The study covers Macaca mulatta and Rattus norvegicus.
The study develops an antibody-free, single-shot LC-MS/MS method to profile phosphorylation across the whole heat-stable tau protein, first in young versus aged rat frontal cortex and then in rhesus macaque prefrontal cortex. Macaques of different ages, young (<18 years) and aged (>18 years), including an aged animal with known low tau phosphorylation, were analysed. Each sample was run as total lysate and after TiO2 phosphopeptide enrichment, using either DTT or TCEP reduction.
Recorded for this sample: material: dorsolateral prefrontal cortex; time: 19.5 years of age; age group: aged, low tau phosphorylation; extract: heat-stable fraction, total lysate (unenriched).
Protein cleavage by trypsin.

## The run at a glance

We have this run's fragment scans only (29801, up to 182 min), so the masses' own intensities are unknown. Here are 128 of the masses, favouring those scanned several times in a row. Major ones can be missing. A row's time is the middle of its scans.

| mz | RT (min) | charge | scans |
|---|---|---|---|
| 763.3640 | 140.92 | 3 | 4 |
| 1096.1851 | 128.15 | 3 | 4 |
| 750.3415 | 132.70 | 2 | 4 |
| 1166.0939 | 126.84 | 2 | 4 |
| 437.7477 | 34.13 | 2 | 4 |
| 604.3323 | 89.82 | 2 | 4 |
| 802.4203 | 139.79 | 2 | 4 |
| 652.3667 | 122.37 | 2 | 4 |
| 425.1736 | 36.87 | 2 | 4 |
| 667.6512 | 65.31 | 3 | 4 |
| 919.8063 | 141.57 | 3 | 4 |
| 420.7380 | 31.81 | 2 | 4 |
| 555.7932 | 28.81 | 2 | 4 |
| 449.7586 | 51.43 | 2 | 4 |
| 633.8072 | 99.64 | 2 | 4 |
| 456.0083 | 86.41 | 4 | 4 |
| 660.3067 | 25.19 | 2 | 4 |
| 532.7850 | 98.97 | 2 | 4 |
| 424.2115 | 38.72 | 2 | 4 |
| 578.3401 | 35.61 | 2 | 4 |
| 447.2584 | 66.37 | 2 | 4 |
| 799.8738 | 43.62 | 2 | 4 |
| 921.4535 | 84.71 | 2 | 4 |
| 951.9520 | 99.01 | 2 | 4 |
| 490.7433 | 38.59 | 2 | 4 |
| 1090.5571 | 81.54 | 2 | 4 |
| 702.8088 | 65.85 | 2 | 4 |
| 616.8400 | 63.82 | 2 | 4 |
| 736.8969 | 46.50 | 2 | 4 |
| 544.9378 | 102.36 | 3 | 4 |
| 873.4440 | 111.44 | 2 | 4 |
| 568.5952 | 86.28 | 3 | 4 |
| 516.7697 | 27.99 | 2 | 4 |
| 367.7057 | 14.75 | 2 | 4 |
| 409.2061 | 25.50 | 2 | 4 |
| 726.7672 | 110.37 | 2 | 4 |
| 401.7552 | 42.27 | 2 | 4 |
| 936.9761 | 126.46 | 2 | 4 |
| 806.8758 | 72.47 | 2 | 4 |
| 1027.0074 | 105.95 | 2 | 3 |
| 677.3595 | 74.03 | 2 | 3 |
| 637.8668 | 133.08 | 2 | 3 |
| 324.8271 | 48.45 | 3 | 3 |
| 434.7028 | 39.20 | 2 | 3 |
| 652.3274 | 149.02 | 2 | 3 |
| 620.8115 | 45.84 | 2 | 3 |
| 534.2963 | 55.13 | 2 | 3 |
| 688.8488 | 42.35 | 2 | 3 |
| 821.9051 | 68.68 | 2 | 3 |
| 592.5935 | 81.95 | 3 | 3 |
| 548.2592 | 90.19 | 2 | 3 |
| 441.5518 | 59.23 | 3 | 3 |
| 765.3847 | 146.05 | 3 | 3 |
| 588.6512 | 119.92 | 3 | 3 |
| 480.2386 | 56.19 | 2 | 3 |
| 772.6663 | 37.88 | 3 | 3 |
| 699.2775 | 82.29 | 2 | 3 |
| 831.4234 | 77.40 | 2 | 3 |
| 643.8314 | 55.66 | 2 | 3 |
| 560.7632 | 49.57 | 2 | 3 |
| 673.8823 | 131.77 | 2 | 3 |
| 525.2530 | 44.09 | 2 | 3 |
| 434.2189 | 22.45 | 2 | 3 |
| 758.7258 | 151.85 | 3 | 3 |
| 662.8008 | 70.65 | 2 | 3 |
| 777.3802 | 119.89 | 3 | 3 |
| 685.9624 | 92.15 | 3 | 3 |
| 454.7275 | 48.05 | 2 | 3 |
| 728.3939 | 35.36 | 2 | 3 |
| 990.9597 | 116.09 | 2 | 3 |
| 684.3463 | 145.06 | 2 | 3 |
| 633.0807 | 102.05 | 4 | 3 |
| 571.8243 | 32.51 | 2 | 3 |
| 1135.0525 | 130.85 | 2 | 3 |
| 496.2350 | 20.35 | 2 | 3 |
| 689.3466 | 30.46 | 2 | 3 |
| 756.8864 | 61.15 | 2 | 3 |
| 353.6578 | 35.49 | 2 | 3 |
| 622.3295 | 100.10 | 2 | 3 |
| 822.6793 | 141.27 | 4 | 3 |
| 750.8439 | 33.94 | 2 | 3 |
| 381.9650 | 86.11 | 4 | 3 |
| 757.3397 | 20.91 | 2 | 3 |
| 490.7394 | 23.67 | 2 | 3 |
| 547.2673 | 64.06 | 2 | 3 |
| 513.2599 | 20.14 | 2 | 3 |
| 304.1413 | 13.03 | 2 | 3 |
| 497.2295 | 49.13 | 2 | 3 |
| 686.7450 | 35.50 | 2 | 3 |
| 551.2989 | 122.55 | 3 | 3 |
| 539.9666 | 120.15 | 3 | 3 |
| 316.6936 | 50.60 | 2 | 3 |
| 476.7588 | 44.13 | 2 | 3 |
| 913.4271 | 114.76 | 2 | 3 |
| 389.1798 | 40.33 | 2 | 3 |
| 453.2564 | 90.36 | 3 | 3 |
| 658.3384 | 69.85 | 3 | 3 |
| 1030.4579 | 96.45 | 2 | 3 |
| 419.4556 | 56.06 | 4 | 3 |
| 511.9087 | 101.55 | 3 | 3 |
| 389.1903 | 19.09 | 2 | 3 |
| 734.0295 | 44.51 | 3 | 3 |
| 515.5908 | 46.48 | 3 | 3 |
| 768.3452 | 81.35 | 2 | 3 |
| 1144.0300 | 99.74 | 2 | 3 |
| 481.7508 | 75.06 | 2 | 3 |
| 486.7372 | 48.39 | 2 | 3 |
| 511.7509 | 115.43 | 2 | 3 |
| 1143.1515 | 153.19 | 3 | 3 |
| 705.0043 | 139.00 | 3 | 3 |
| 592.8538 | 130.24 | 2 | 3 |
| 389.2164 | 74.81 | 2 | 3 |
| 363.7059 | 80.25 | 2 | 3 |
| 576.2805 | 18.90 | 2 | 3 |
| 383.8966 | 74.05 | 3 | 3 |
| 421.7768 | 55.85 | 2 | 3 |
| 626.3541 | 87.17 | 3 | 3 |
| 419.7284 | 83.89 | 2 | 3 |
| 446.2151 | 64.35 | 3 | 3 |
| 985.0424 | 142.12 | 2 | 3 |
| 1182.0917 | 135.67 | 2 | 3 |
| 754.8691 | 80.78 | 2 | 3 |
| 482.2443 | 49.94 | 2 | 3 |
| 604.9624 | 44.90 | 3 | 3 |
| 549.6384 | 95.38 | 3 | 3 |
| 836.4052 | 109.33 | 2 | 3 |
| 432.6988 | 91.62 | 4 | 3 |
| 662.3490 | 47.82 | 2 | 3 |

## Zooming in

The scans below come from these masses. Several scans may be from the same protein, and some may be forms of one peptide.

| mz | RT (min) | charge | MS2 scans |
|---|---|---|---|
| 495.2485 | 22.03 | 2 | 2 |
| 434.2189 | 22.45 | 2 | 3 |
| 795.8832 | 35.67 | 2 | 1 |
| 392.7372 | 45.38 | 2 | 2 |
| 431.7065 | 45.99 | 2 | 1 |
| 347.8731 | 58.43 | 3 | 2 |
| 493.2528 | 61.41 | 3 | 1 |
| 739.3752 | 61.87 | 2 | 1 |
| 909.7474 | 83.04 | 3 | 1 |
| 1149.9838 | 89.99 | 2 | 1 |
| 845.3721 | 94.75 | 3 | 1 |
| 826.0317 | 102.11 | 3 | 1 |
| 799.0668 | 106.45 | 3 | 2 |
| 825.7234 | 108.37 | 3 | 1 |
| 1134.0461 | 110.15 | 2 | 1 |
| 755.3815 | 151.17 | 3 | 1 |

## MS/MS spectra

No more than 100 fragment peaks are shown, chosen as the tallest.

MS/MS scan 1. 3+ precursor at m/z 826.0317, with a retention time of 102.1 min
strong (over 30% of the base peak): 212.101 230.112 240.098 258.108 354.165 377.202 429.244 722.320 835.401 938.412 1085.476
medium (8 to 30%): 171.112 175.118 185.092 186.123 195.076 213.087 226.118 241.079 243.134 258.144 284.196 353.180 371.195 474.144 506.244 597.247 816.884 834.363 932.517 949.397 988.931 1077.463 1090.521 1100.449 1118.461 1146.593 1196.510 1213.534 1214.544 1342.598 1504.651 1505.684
Peak identities:
1085.476	y9
938.412	y8
722.320	y6
258.108	b2
835.401	y7
354.165	b3-NH3
377.202	y3
230.112	a2
240.098	b2-H2O
1214.544	y10 iso1
1196.510	y10-NH3
816.884	y13++
597.247	b5-H2O
988.931	y16++
353.180	b3-H2O
241.079	b2-NH3
1504.651	y12
1213.534	y10
258.144	y2-H2O
1118.461	b9-NH3
243.134	int EL
474.144	int EDND
506.244	y4
371.195	b3
Peptide call: QELEDNDKYQQFCLSEETEK
Probability correct: 99%
Source protein: Ankyrin 2 (ANK2, F7H4E8)

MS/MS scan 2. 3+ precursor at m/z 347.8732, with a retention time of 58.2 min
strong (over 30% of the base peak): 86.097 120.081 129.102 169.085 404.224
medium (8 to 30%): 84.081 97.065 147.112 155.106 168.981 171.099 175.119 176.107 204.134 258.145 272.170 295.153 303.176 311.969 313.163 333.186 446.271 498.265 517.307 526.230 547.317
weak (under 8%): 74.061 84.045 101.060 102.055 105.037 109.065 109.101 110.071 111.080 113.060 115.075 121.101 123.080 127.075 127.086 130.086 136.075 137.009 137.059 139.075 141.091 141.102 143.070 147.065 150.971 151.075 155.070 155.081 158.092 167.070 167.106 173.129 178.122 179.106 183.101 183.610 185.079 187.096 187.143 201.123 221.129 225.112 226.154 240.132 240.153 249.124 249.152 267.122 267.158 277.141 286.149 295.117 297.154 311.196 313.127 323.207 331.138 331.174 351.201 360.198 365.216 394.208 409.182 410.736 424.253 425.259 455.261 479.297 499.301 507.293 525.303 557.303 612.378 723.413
Peak identities:
86.097	immonium L/I
404.224	y3
84.081	immonium K-NH3
175.119	y1
517.307	y4
303.176	y2
258.145	b2
499.301	y4-H2O
507.293	b5-H2O
84.045	immonium E-H2O
74.061	immonium T
240.132	b2-H2O
297.154	b3-H2O
525.303	b5
286.149	y2-NH3
102.055	a1
394.208	b4-H2O
158.092	y1-NH3
612.378	y5-H2O
Peptide call: EKGPILTQR
Probability correct: 99%
Source protein: Ankyrin 2 (ANK2, F7H4E8)

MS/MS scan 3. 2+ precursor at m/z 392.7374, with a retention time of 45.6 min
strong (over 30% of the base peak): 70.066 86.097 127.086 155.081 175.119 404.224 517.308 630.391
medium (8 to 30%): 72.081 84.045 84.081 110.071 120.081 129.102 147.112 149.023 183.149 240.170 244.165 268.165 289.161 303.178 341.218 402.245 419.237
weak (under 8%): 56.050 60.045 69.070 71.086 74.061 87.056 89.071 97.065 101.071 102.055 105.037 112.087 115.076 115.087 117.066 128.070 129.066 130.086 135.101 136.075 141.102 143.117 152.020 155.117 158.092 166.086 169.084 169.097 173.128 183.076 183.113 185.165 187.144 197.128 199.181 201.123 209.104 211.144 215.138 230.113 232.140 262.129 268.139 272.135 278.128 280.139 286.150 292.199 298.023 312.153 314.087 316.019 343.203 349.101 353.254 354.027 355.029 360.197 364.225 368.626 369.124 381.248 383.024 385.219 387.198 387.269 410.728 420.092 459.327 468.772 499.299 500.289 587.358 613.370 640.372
Against scan 2, this peptide measures about 257.14 Da lighter. The peaks in common include scan 2's y1, y2, y3 and y4. Moved by the same mass: that scan's b5 to 268.165 (b3 here).
Peak identities:
155.081	b2
517.308	y4
86.097	immonium L/I
127.086	a2
70.066	immonium P
404.224	y3
630.391	y5
175.119	y1
268.165	b3
240.170	a3
183.149	int PI-CO
303.178	y2
84.045	immonium Q-NH3
499.299	y4-H2O
211.144	int PI
112.087	immonium R-NH3
74.061	immonium T
364.225	y6++
158.092	y1-NH3
197.128	int LT-H2O
387.198	y3-NH3
187.144	int LT-CO
286.150	y2-NH3
101.071	immonium Q
353.254	a4
230.113	int TQ
215.138	int LT
381.248	b4
613.370	y5-NH3
Peptide call: GPILTQR
Probability correct: 99%
Source protein: Ankyrin 2 (ANK2, F7H4E8)

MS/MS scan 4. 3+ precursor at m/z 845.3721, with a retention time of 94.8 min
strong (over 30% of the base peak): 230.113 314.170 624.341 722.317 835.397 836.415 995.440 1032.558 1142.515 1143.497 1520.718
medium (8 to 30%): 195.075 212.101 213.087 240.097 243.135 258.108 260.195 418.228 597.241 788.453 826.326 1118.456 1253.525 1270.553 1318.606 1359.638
Peak identities:
722.317	y6
835.397	y7
995.440	y8
1142.515	y9
230.113	a2
1253.525	y10-NH3
1270.553	y10
258.108	b2
240.097	b2-H2O
826.326	b7-H2O
597.241	b5-H2O
1118.456	b9-NH3
243.135	int EL
Peptide call: QELEDNDKYQQFC(cam)LSEETEK at M+1
Probability correct: 90%
Source protein: Ankyrin 2 (ANK2, F7H4E8)

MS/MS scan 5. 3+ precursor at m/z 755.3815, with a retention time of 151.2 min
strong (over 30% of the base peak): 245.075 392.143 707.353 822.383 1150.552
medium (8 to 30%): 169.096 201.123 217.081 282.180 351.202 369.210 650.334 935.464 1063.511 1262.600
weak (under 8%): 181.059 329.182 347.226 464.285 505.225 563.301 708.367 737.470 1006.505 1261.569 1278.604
Peak identities:
245.075	b2
392.143	b3
822.383	y8
707.353	y7
1150.552	y12
217.081	a2
169.096	int PA
282.180	int LPA
935.464	y9
1063.511	y11
201.123	int LS
369.210	int PALS
650.334	y6
563.301	y5
347.226	y3
1278.604	y13
505.225	b4
329.182	int SLQ
1261.569	y13-NH3
1006.505	y10
Peptide call: DEFLPALSLQSGALDGSSESLK
Probability correct: 99%
Source protein: Ankyrin 2 (ANK2, F7H4E8)

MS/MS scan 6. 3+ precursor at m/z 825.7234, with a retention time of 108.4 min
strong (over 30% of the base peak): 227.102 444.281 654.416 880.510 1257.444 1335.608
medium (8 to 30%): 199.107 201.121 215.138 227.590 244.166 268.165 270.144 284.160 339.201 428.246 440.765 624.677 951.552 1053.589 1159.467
Peak identities:
880.510	y8
654.416	y6
444.281	y4
1257.444	b11
227.102	int PE
951.552	y9
199.107	int PT
1159.467	b11-H3PO4
339.201	int PGLA
268.165	int PGL
440.765	y8++
201.121	int SL
Peptide call: KGSS(ph)EESLDEDPGLAPEPLPTVK
Probability correct: 20%
Alternative assignments: KGSSEES(ph)LDEDPGLAPEPLPTVK (20%); KGS(ph)SEESLDEDPGLAPEPLPTVK (15%)
Localization is not certain.
Source protein: Ankyrin 2 (ANK2, F7H4E8), if the peptide is right

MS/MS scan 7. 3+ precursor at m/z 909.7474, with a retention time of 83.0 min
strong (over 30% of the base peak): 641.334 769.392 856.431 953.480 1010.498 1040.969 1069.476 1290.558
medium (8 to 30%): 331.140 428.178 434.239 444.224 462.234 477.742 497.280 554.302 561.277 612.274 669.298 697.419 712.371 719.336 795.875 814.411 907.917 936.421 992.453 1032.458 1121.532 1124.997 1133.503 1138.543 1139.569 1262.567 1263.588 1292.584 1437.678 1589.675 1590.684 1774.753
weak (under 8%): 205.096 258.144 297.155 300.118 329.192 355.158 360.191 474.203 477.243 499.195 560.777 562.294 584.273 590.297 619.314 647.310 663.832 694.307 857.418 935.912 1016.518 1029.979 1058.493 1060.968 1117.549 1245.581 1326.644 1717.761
Peak identities:
1010.498	y12
953.480	y11
1069.476	y24++
1040.969	y23++
769.392	y9
641.334	y7
856.431	y10
434.239	a5
1133.503	y25++
462.234	b5
1590.684	b17 iso1
1032.458	y23-NH3++
554.302	y6
1138.543	y13
1589.675	b17
1124.997	y25-NH3++
497.280	y5
712.371	y8
1774.753	b19
1121.532	b13-H3PO4
561.277	y13-NH3++
477.742	y11++ iso1
444.224	b5-H2O
331.140	b4-H2O
477.243	y11++
329.192	y3
590.297	b6
562.294	a6
1060.968	y24-NH3++
619.314	a7
205.096	b2
647.310	b7
258.144	int SGL
560.777	y13-H2O++
Peptide call: GFSGLQGPPGS(ph)PGSPGEQGPSGASGPAGPR
Probability correct: 65%
Alternative assignments: GFSGLQGPPGSPGS(ph)PGEQGPSGASGPAGPR (35%)
Localization is not certain.
Source protein: Collagen alpha-1(I) chain (Col1a1, P02454, Rattus norvegicus)

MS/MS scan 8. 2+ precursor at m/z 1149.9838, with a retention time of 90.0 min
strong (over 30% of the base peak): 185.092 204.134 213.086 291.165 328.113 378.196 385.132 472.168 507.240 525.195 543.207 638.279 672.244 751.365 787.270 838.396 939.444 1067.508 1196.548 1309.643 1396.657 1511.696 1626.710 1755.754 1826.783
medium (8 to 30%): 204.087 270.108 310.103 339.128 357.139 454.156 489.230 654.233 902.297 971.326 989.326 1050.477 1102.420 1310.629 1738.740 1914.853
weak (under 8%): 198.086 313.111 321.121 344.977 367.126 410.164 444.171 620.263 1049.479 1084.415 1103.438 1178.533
Peak identities: none made
Peptide call: none found

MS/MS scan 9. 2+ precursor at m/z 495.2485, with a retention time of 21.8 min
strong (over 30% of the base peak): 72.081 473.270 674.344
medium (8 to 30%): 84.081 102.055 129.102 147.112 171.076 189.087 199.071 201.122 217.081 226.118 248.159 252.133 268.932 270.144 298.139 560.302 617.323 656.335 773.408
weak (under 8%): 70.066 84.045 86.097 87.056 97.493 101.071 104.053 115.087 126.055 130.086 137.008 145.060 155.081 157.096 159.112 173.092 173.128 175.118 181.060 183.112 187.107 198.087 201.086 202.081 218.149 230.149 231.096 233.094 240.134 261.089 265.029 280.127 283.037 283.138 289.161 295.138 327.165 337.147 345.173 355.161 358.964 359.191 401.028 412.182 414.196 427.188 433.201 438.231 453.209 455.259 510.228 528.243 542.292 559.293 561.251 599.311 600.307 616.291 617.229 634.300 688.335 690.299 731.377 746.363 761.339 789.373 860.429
Peak identities:
72.081	immonium V
674.344	y7
473.270	y4
199.071	b2-H2O
617.323	y6
217.081	b2
773.408	y8
129.102	y1-H2O
226.118	int PQ
298.139	b3-H2O
189.087	a2
248.159	y2
102.055	a1
656.335	y7-H2O
84.081	immonium K-NH3
560.302	y5
147.112	y1
159.112	int SV-CO
84.045	immonium E-H2O
70.066	immonium P
327.165	int PQT
355.161	b4-H2O
157.096	int VG
455.259	y4-H2O
130.086	y1-NH3
230.149	y2-H2O
599.311	y6-H2O
187.107	int SV
359.191	y3-NH3
542.292	y5-H2O
101.071	immonium Q
412.182	b5-H2O
202.081	int GGS
414.196	int SPQT
145.060	int GS
Peptide call: ESVGGSPQTK
Probability correct: 99%
Source protein: Dematin (DMTN, I0FPW9)

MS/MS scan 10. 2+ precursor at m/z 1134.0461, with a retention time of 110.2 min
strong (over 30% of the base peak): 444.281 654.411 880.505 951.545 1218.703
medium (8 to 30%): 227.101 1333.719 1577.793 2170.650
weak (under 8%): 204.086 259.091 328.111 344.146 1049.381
Peak identities:
1218.703	y12
880.505	y8
654.411	y6
444.281	y4
951.545	y9
1333.719	y13
1577.793	y15
227.101	int PE
1049.381	b10
259.091	int EE
Peptide call: GSSEESLDEDPGLAPEPLPTVK
Probability correct: 90%
Source protein: Ankyrin 2 (ANK2, F7H4E8)

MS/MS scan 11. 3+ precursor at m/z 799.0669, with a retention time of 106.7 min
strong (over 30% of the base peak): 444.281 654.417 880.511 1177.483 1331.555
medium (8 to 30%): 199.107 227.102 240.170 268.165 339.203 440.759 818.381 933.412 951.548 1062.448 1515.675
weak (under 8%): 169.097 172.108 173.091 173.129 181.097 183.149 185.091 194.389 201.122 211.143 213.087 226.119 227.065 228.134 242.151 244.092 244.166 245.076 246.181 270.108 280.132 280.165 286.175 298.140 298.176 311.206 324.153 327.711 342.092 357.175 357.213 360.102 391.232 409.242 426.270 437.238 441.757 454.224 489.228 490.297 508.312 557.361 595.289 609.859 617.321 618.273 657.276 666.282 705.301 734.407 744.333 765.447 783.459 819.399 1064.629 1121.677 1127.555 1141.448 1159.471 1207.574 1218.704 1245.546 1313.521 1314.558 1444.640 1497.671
Against scan 10, this peptide measures about 128.10 Da heavier. Recurring here: scan 10's y4, y6, y8, y9 and y12. Shifted by that mass: scan 10's b10 to 1177.483 (b11 here).
Peak identities:
880.511	y8
654.417	y6
1177.483	b11
444.281	y4
1331.555	b13
951.548	y9
227.102	int PE
268.165	int PGL
933.412	b9
199.107	int PT
440.759	y8++
339.203	int PGLA
818.381	b8
1515.675	b15
1062.448	b10
1159.471	b11-H2O
426.270	y4-H2O
783.459	y7
245.076	int DE
1444.640	b14
705.301	b7
437.238	int PEPL
618.273	b6
360.102	int DED
270.108	int DPG
280.165	int PTV-H2O
1218.704	y12
765.447	y7-H2O
324.153	int PEP
183.149	int PL-CO
169.097	b2-NH3
327.711	y6++
213.087	int DP
557.361	y5
489.228	b5
409.242	int PLPT
666.282	b13++
246.181	y2
185.091	int DP-CO
298.140	int APE
1064.629	y10
227.065	int DE-H2O
211.143	int PL
508.312	int PLPTV
298.176	int PTV
609.859	y12++
657.276	b13-H2O++
173.129	int SL-CO
1497.671	b15-H2O
181.097	int PT-H2O
342.092	int DED-H2O
242.151	int GLA
201.122	int SL
Peptide call: KGSSEESLDEDPGLAPEPLPTVK
Probability correct: 99%
Source protein: Ankyrin 2 (ANK2, F7H4E8)

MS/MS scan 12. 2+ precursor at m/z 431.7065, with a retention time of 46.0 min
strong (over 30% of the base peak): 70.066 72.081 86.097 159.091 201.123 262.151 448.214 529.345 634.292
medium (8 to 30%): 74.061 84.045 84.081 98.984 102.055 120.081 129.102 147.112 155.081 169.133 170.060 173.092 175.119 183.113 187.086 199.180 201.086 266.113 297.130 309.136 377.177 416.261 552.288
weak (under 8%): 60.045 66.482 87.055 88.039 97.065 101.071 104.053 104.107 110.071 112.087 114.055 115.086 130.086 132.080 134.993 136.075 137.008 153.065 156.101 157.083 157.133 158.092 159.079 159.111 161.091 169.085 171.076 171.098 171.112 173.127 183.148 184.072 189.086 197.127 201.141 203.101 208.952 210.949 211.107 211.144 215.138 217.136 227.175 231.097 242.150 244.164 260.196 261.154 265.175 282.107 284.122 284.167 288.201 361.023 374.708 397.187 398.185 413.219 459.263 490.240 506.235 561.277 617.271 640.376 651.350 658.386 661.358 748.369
Peak identities:
262.151	y2
159.091	immonium W
201.123	a2
634.292	y5
72.081	immonium V
448.214	y4
175.119	y1
309.136	y5-NH3++
102.055	a1
377.177	y3
84.045	immonium E-H2O
397.187	b3-H2O
158.092	y1-NH3
211.107	b2-H2O
88.039	immonium D
112.087	immonium R-NH3
60.045	immonium S
617.271	y5-NH3
Peptide call: EVWADSR
Probability correct: 98%
Source protein: Dematin (DMTN, I0FPW9)

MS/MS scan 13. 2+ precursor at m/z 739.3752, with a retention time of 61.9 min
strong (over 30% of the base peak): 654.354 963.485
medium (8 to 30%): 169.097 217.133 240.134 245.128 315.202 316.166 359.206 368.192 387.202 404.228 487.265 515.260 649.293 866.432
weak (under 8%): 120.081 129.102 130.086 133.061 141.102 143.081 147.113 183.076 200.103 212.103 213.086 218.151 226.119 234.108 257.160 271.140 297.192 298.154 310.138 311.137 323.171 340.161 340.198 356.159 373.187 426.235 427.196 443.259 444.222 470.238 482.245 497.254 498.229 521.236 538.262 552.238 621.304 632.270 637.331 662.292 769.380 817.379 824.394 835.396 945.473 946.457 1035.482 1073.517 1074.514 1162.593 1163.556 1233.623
Peak identities:
963.485	y9
654.354	y6
515.260	b5
368.192	int PAAQ
245.128	b2
240.134	int PAA
315.202	y3
316.166	b3
387.202	b4
649.293	int PPDPNQ
169.097	int PA
217.133	a2
359.206	a4
866.432	y8
487.265	a5
1074.514	y10-NH3
340.161	int PNQ
120.081	immonium F
310.138	int PPD
147.113	y1
482.245	y9++
824.394	b8
1162.593	y11
945.473	y9-H2O
1233.623	y12
946.457	y9-NH3
129.102	y1-H2O
298.154	b3-H2O
498.229	b5-NH3
200.103	int AQ
769.380	y7
141.102	int PA-CO
426.235	y4-NH3
521.236	int PPDPN
1163.556	b11
637.331	y6-NH3
497.254	b5-H2O
212.103	int PN
143.081	int AA
213.086	int PD
271.140	int AAQ
130.086	y1-NH3
1035.482	b10
443.259	y4
323.171	int QPP
552.238	int PDPNQ
218.151	y2
297.192	y3-H2O
226.119	int QP
Peptide call: FPAAQPPDPNQPAK
Probability correct: 99%
Source protein: Dematin (DMTN, I0FPW9)

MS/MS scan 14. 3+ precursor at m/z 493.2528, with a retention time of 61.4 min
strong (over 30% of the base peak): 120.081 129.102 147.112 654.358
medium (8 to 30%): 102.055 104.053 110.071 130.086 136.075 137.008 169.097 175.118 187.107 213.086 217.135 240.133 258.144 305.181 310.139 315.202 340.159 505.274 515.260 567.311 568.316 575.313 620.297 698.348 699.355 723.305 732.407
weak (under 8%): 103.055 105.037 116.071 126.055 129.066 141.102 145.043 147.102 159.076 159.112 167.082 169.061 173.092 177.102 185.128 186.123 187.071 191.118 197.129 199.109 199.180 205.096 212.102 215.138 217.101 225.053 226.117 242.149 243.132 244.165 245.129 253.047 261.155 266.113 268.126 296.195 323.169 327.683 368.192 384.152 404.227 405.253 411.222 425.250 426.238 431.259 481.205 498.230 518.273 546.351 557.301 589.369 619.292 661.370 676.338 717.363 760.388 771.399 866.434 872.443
The same neutral mass as scan 13, at another charge and at about the same time. The peaks in common include scan 13's b2, b5, y1, y3, y6 and y8.
Peak identities:
120.081	immonium F
129.102	y1-H2O
147.112	y1
654.358	y6
515.260	b5
130.086	y1-NH3
240.133	int PAA
315.202	y3
310.139	int PPD
340.159	int PNQ
217.135	a2
368.192	int PAAQ
323.169	int QPP
327.683	y6++
557.301	y5
426.238	y4-NH3
498.230	b5-NH3
866.434	y8
425.250	y4-H2O
245.129	b2
Peptide call: FPAAQPPDPNQPAK
Probability correct: 99%
Source protein: Dematin (DMTN, I0FPW9)

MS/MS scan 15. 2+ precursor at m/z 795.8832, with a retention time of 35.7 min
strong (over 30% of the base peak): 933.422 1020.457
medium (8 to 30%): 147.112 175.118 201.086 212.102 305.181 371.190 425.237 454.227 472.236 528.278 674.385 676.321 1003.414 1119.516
Peak identities:
1020.457	y10
933.422	y9
371.190	b3
676.321	y6
1003.414	y10-NH3
454.227	b4-H2O
147.112	y1
1119.516	y11
201.086	int AE
472.236	b4
305.181	y3
Peptide call: LEQTVSGAEEQNTGK
Probability correct: 99%
Source protein: a variant or close relative of Phosphatase and actin regulator (PHACTR2, F7GEF0)

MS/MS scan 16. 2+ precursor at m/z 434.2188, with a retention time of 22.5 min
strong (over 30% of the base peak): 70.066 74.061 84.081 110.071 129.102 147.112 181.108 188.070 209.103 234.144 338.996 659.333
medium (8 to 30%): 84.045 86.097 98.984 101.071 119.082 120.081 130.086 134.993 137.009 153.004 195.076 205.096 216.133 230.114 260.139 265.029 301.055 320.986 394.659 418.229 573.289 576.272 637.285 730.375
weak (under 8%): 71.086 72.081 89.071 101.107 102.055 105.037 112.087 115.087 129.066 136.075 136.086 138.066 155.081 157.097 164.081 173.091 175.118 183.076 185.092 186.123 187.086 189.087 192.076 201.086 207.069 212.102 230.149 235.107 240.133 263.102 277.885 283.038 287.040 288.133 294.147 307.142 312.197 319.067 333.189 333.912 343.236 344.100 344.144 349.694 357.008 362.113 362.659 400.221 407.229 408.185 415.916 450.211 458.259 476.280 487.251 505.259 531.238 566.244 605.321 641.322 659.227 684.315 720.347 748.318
Peak identities:
209.103	b2
659.333	y7
181.108	a2
129.102	y1-H2O
110.071	immonium H
234.144	y2
147.112	y1
84.081	immonium K-NH3
70.066	immonium P
130.086	y1-NH3
418.229	y4
216.133	y2-H2O
730.375	y8
641.322	y7-H2O
505.259	y5
400.221	y4-H2O
101.107	immonium K
487.251	y5-H2O
450.211	b5
Peptide call: HAPGSPSSK
Probability correct: 99%
Source protein: Ankyrin 2 (ANK2, F7H4E8)

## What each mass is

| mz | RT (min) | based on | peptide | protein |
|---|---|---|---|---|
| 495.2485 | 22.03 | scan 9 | ESVGGSPQTK | DMTN |
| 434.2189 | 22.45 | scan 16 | HAPGSPSSK | ANK2 |
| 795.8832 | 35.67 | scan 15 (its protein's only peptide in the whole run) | LEQTVSGAEEQNTGK | a variant or close relative of PHACTR2 (rests on one peptide) |
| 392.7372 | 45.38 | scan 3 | GPILTQR | ANK2 |
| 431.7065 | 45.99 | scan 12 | EVWADSR | DMTN |
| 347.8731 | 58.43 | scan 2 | EKGPILTQR | ANK2 |
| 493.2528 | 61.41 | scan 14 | FPAAQPPDPNQPAK | DMTN |
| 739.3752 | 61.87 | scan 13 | FPAAQPPDPNQPAK | DMTN |
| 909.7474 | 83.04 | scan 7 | GFSGLQGPPGS(ph)PGSPGEQGPSGASGPAGPR (site uncertain) | Col1a1 |
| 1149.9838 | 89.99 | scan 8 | no label | - |
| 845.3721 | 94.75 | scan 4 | QELEDNDKYQQFC(cam)LSEETEK at M+1 | ANK2 |
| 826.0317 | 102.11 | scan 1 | QELEDNDKYQQFCLSEETEK | ANK2 |
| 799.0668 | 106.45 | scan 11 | KGSSEESLDEDPGLAPEPLPTVK | ANK2 |
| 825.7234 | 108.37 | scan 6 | KGSS(ph)EESLDEDPGLAPEPLPTVK (only a guess) | ANK2, if the peptide is right |
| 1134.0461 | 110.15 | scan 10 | GSSEESLDEDPGLAPEPLPTVK | ANK2 |
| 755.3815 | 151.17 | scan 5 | DEFLPALSLQSGALDGSSESLK | ANK2 |

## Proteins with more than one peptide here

- Scans 1, 2, 3, 4, 5, 10, 11 and 16: 7 peptides of Ankyrin 2 (ANK2, F7H4E8). These scans cover residues 1726-1748, 1814-1822, 2028-2036, 2138-2157 and 2181-2202 of its 4045 residues. Scan 6 may belong here too.
- Scans 9, 12, 13 and 14: 3 peptides of Dematin (DMTN, I0FPW9). These scans cover residues 98-104, 151-160 and 173-186 of its 405 residues.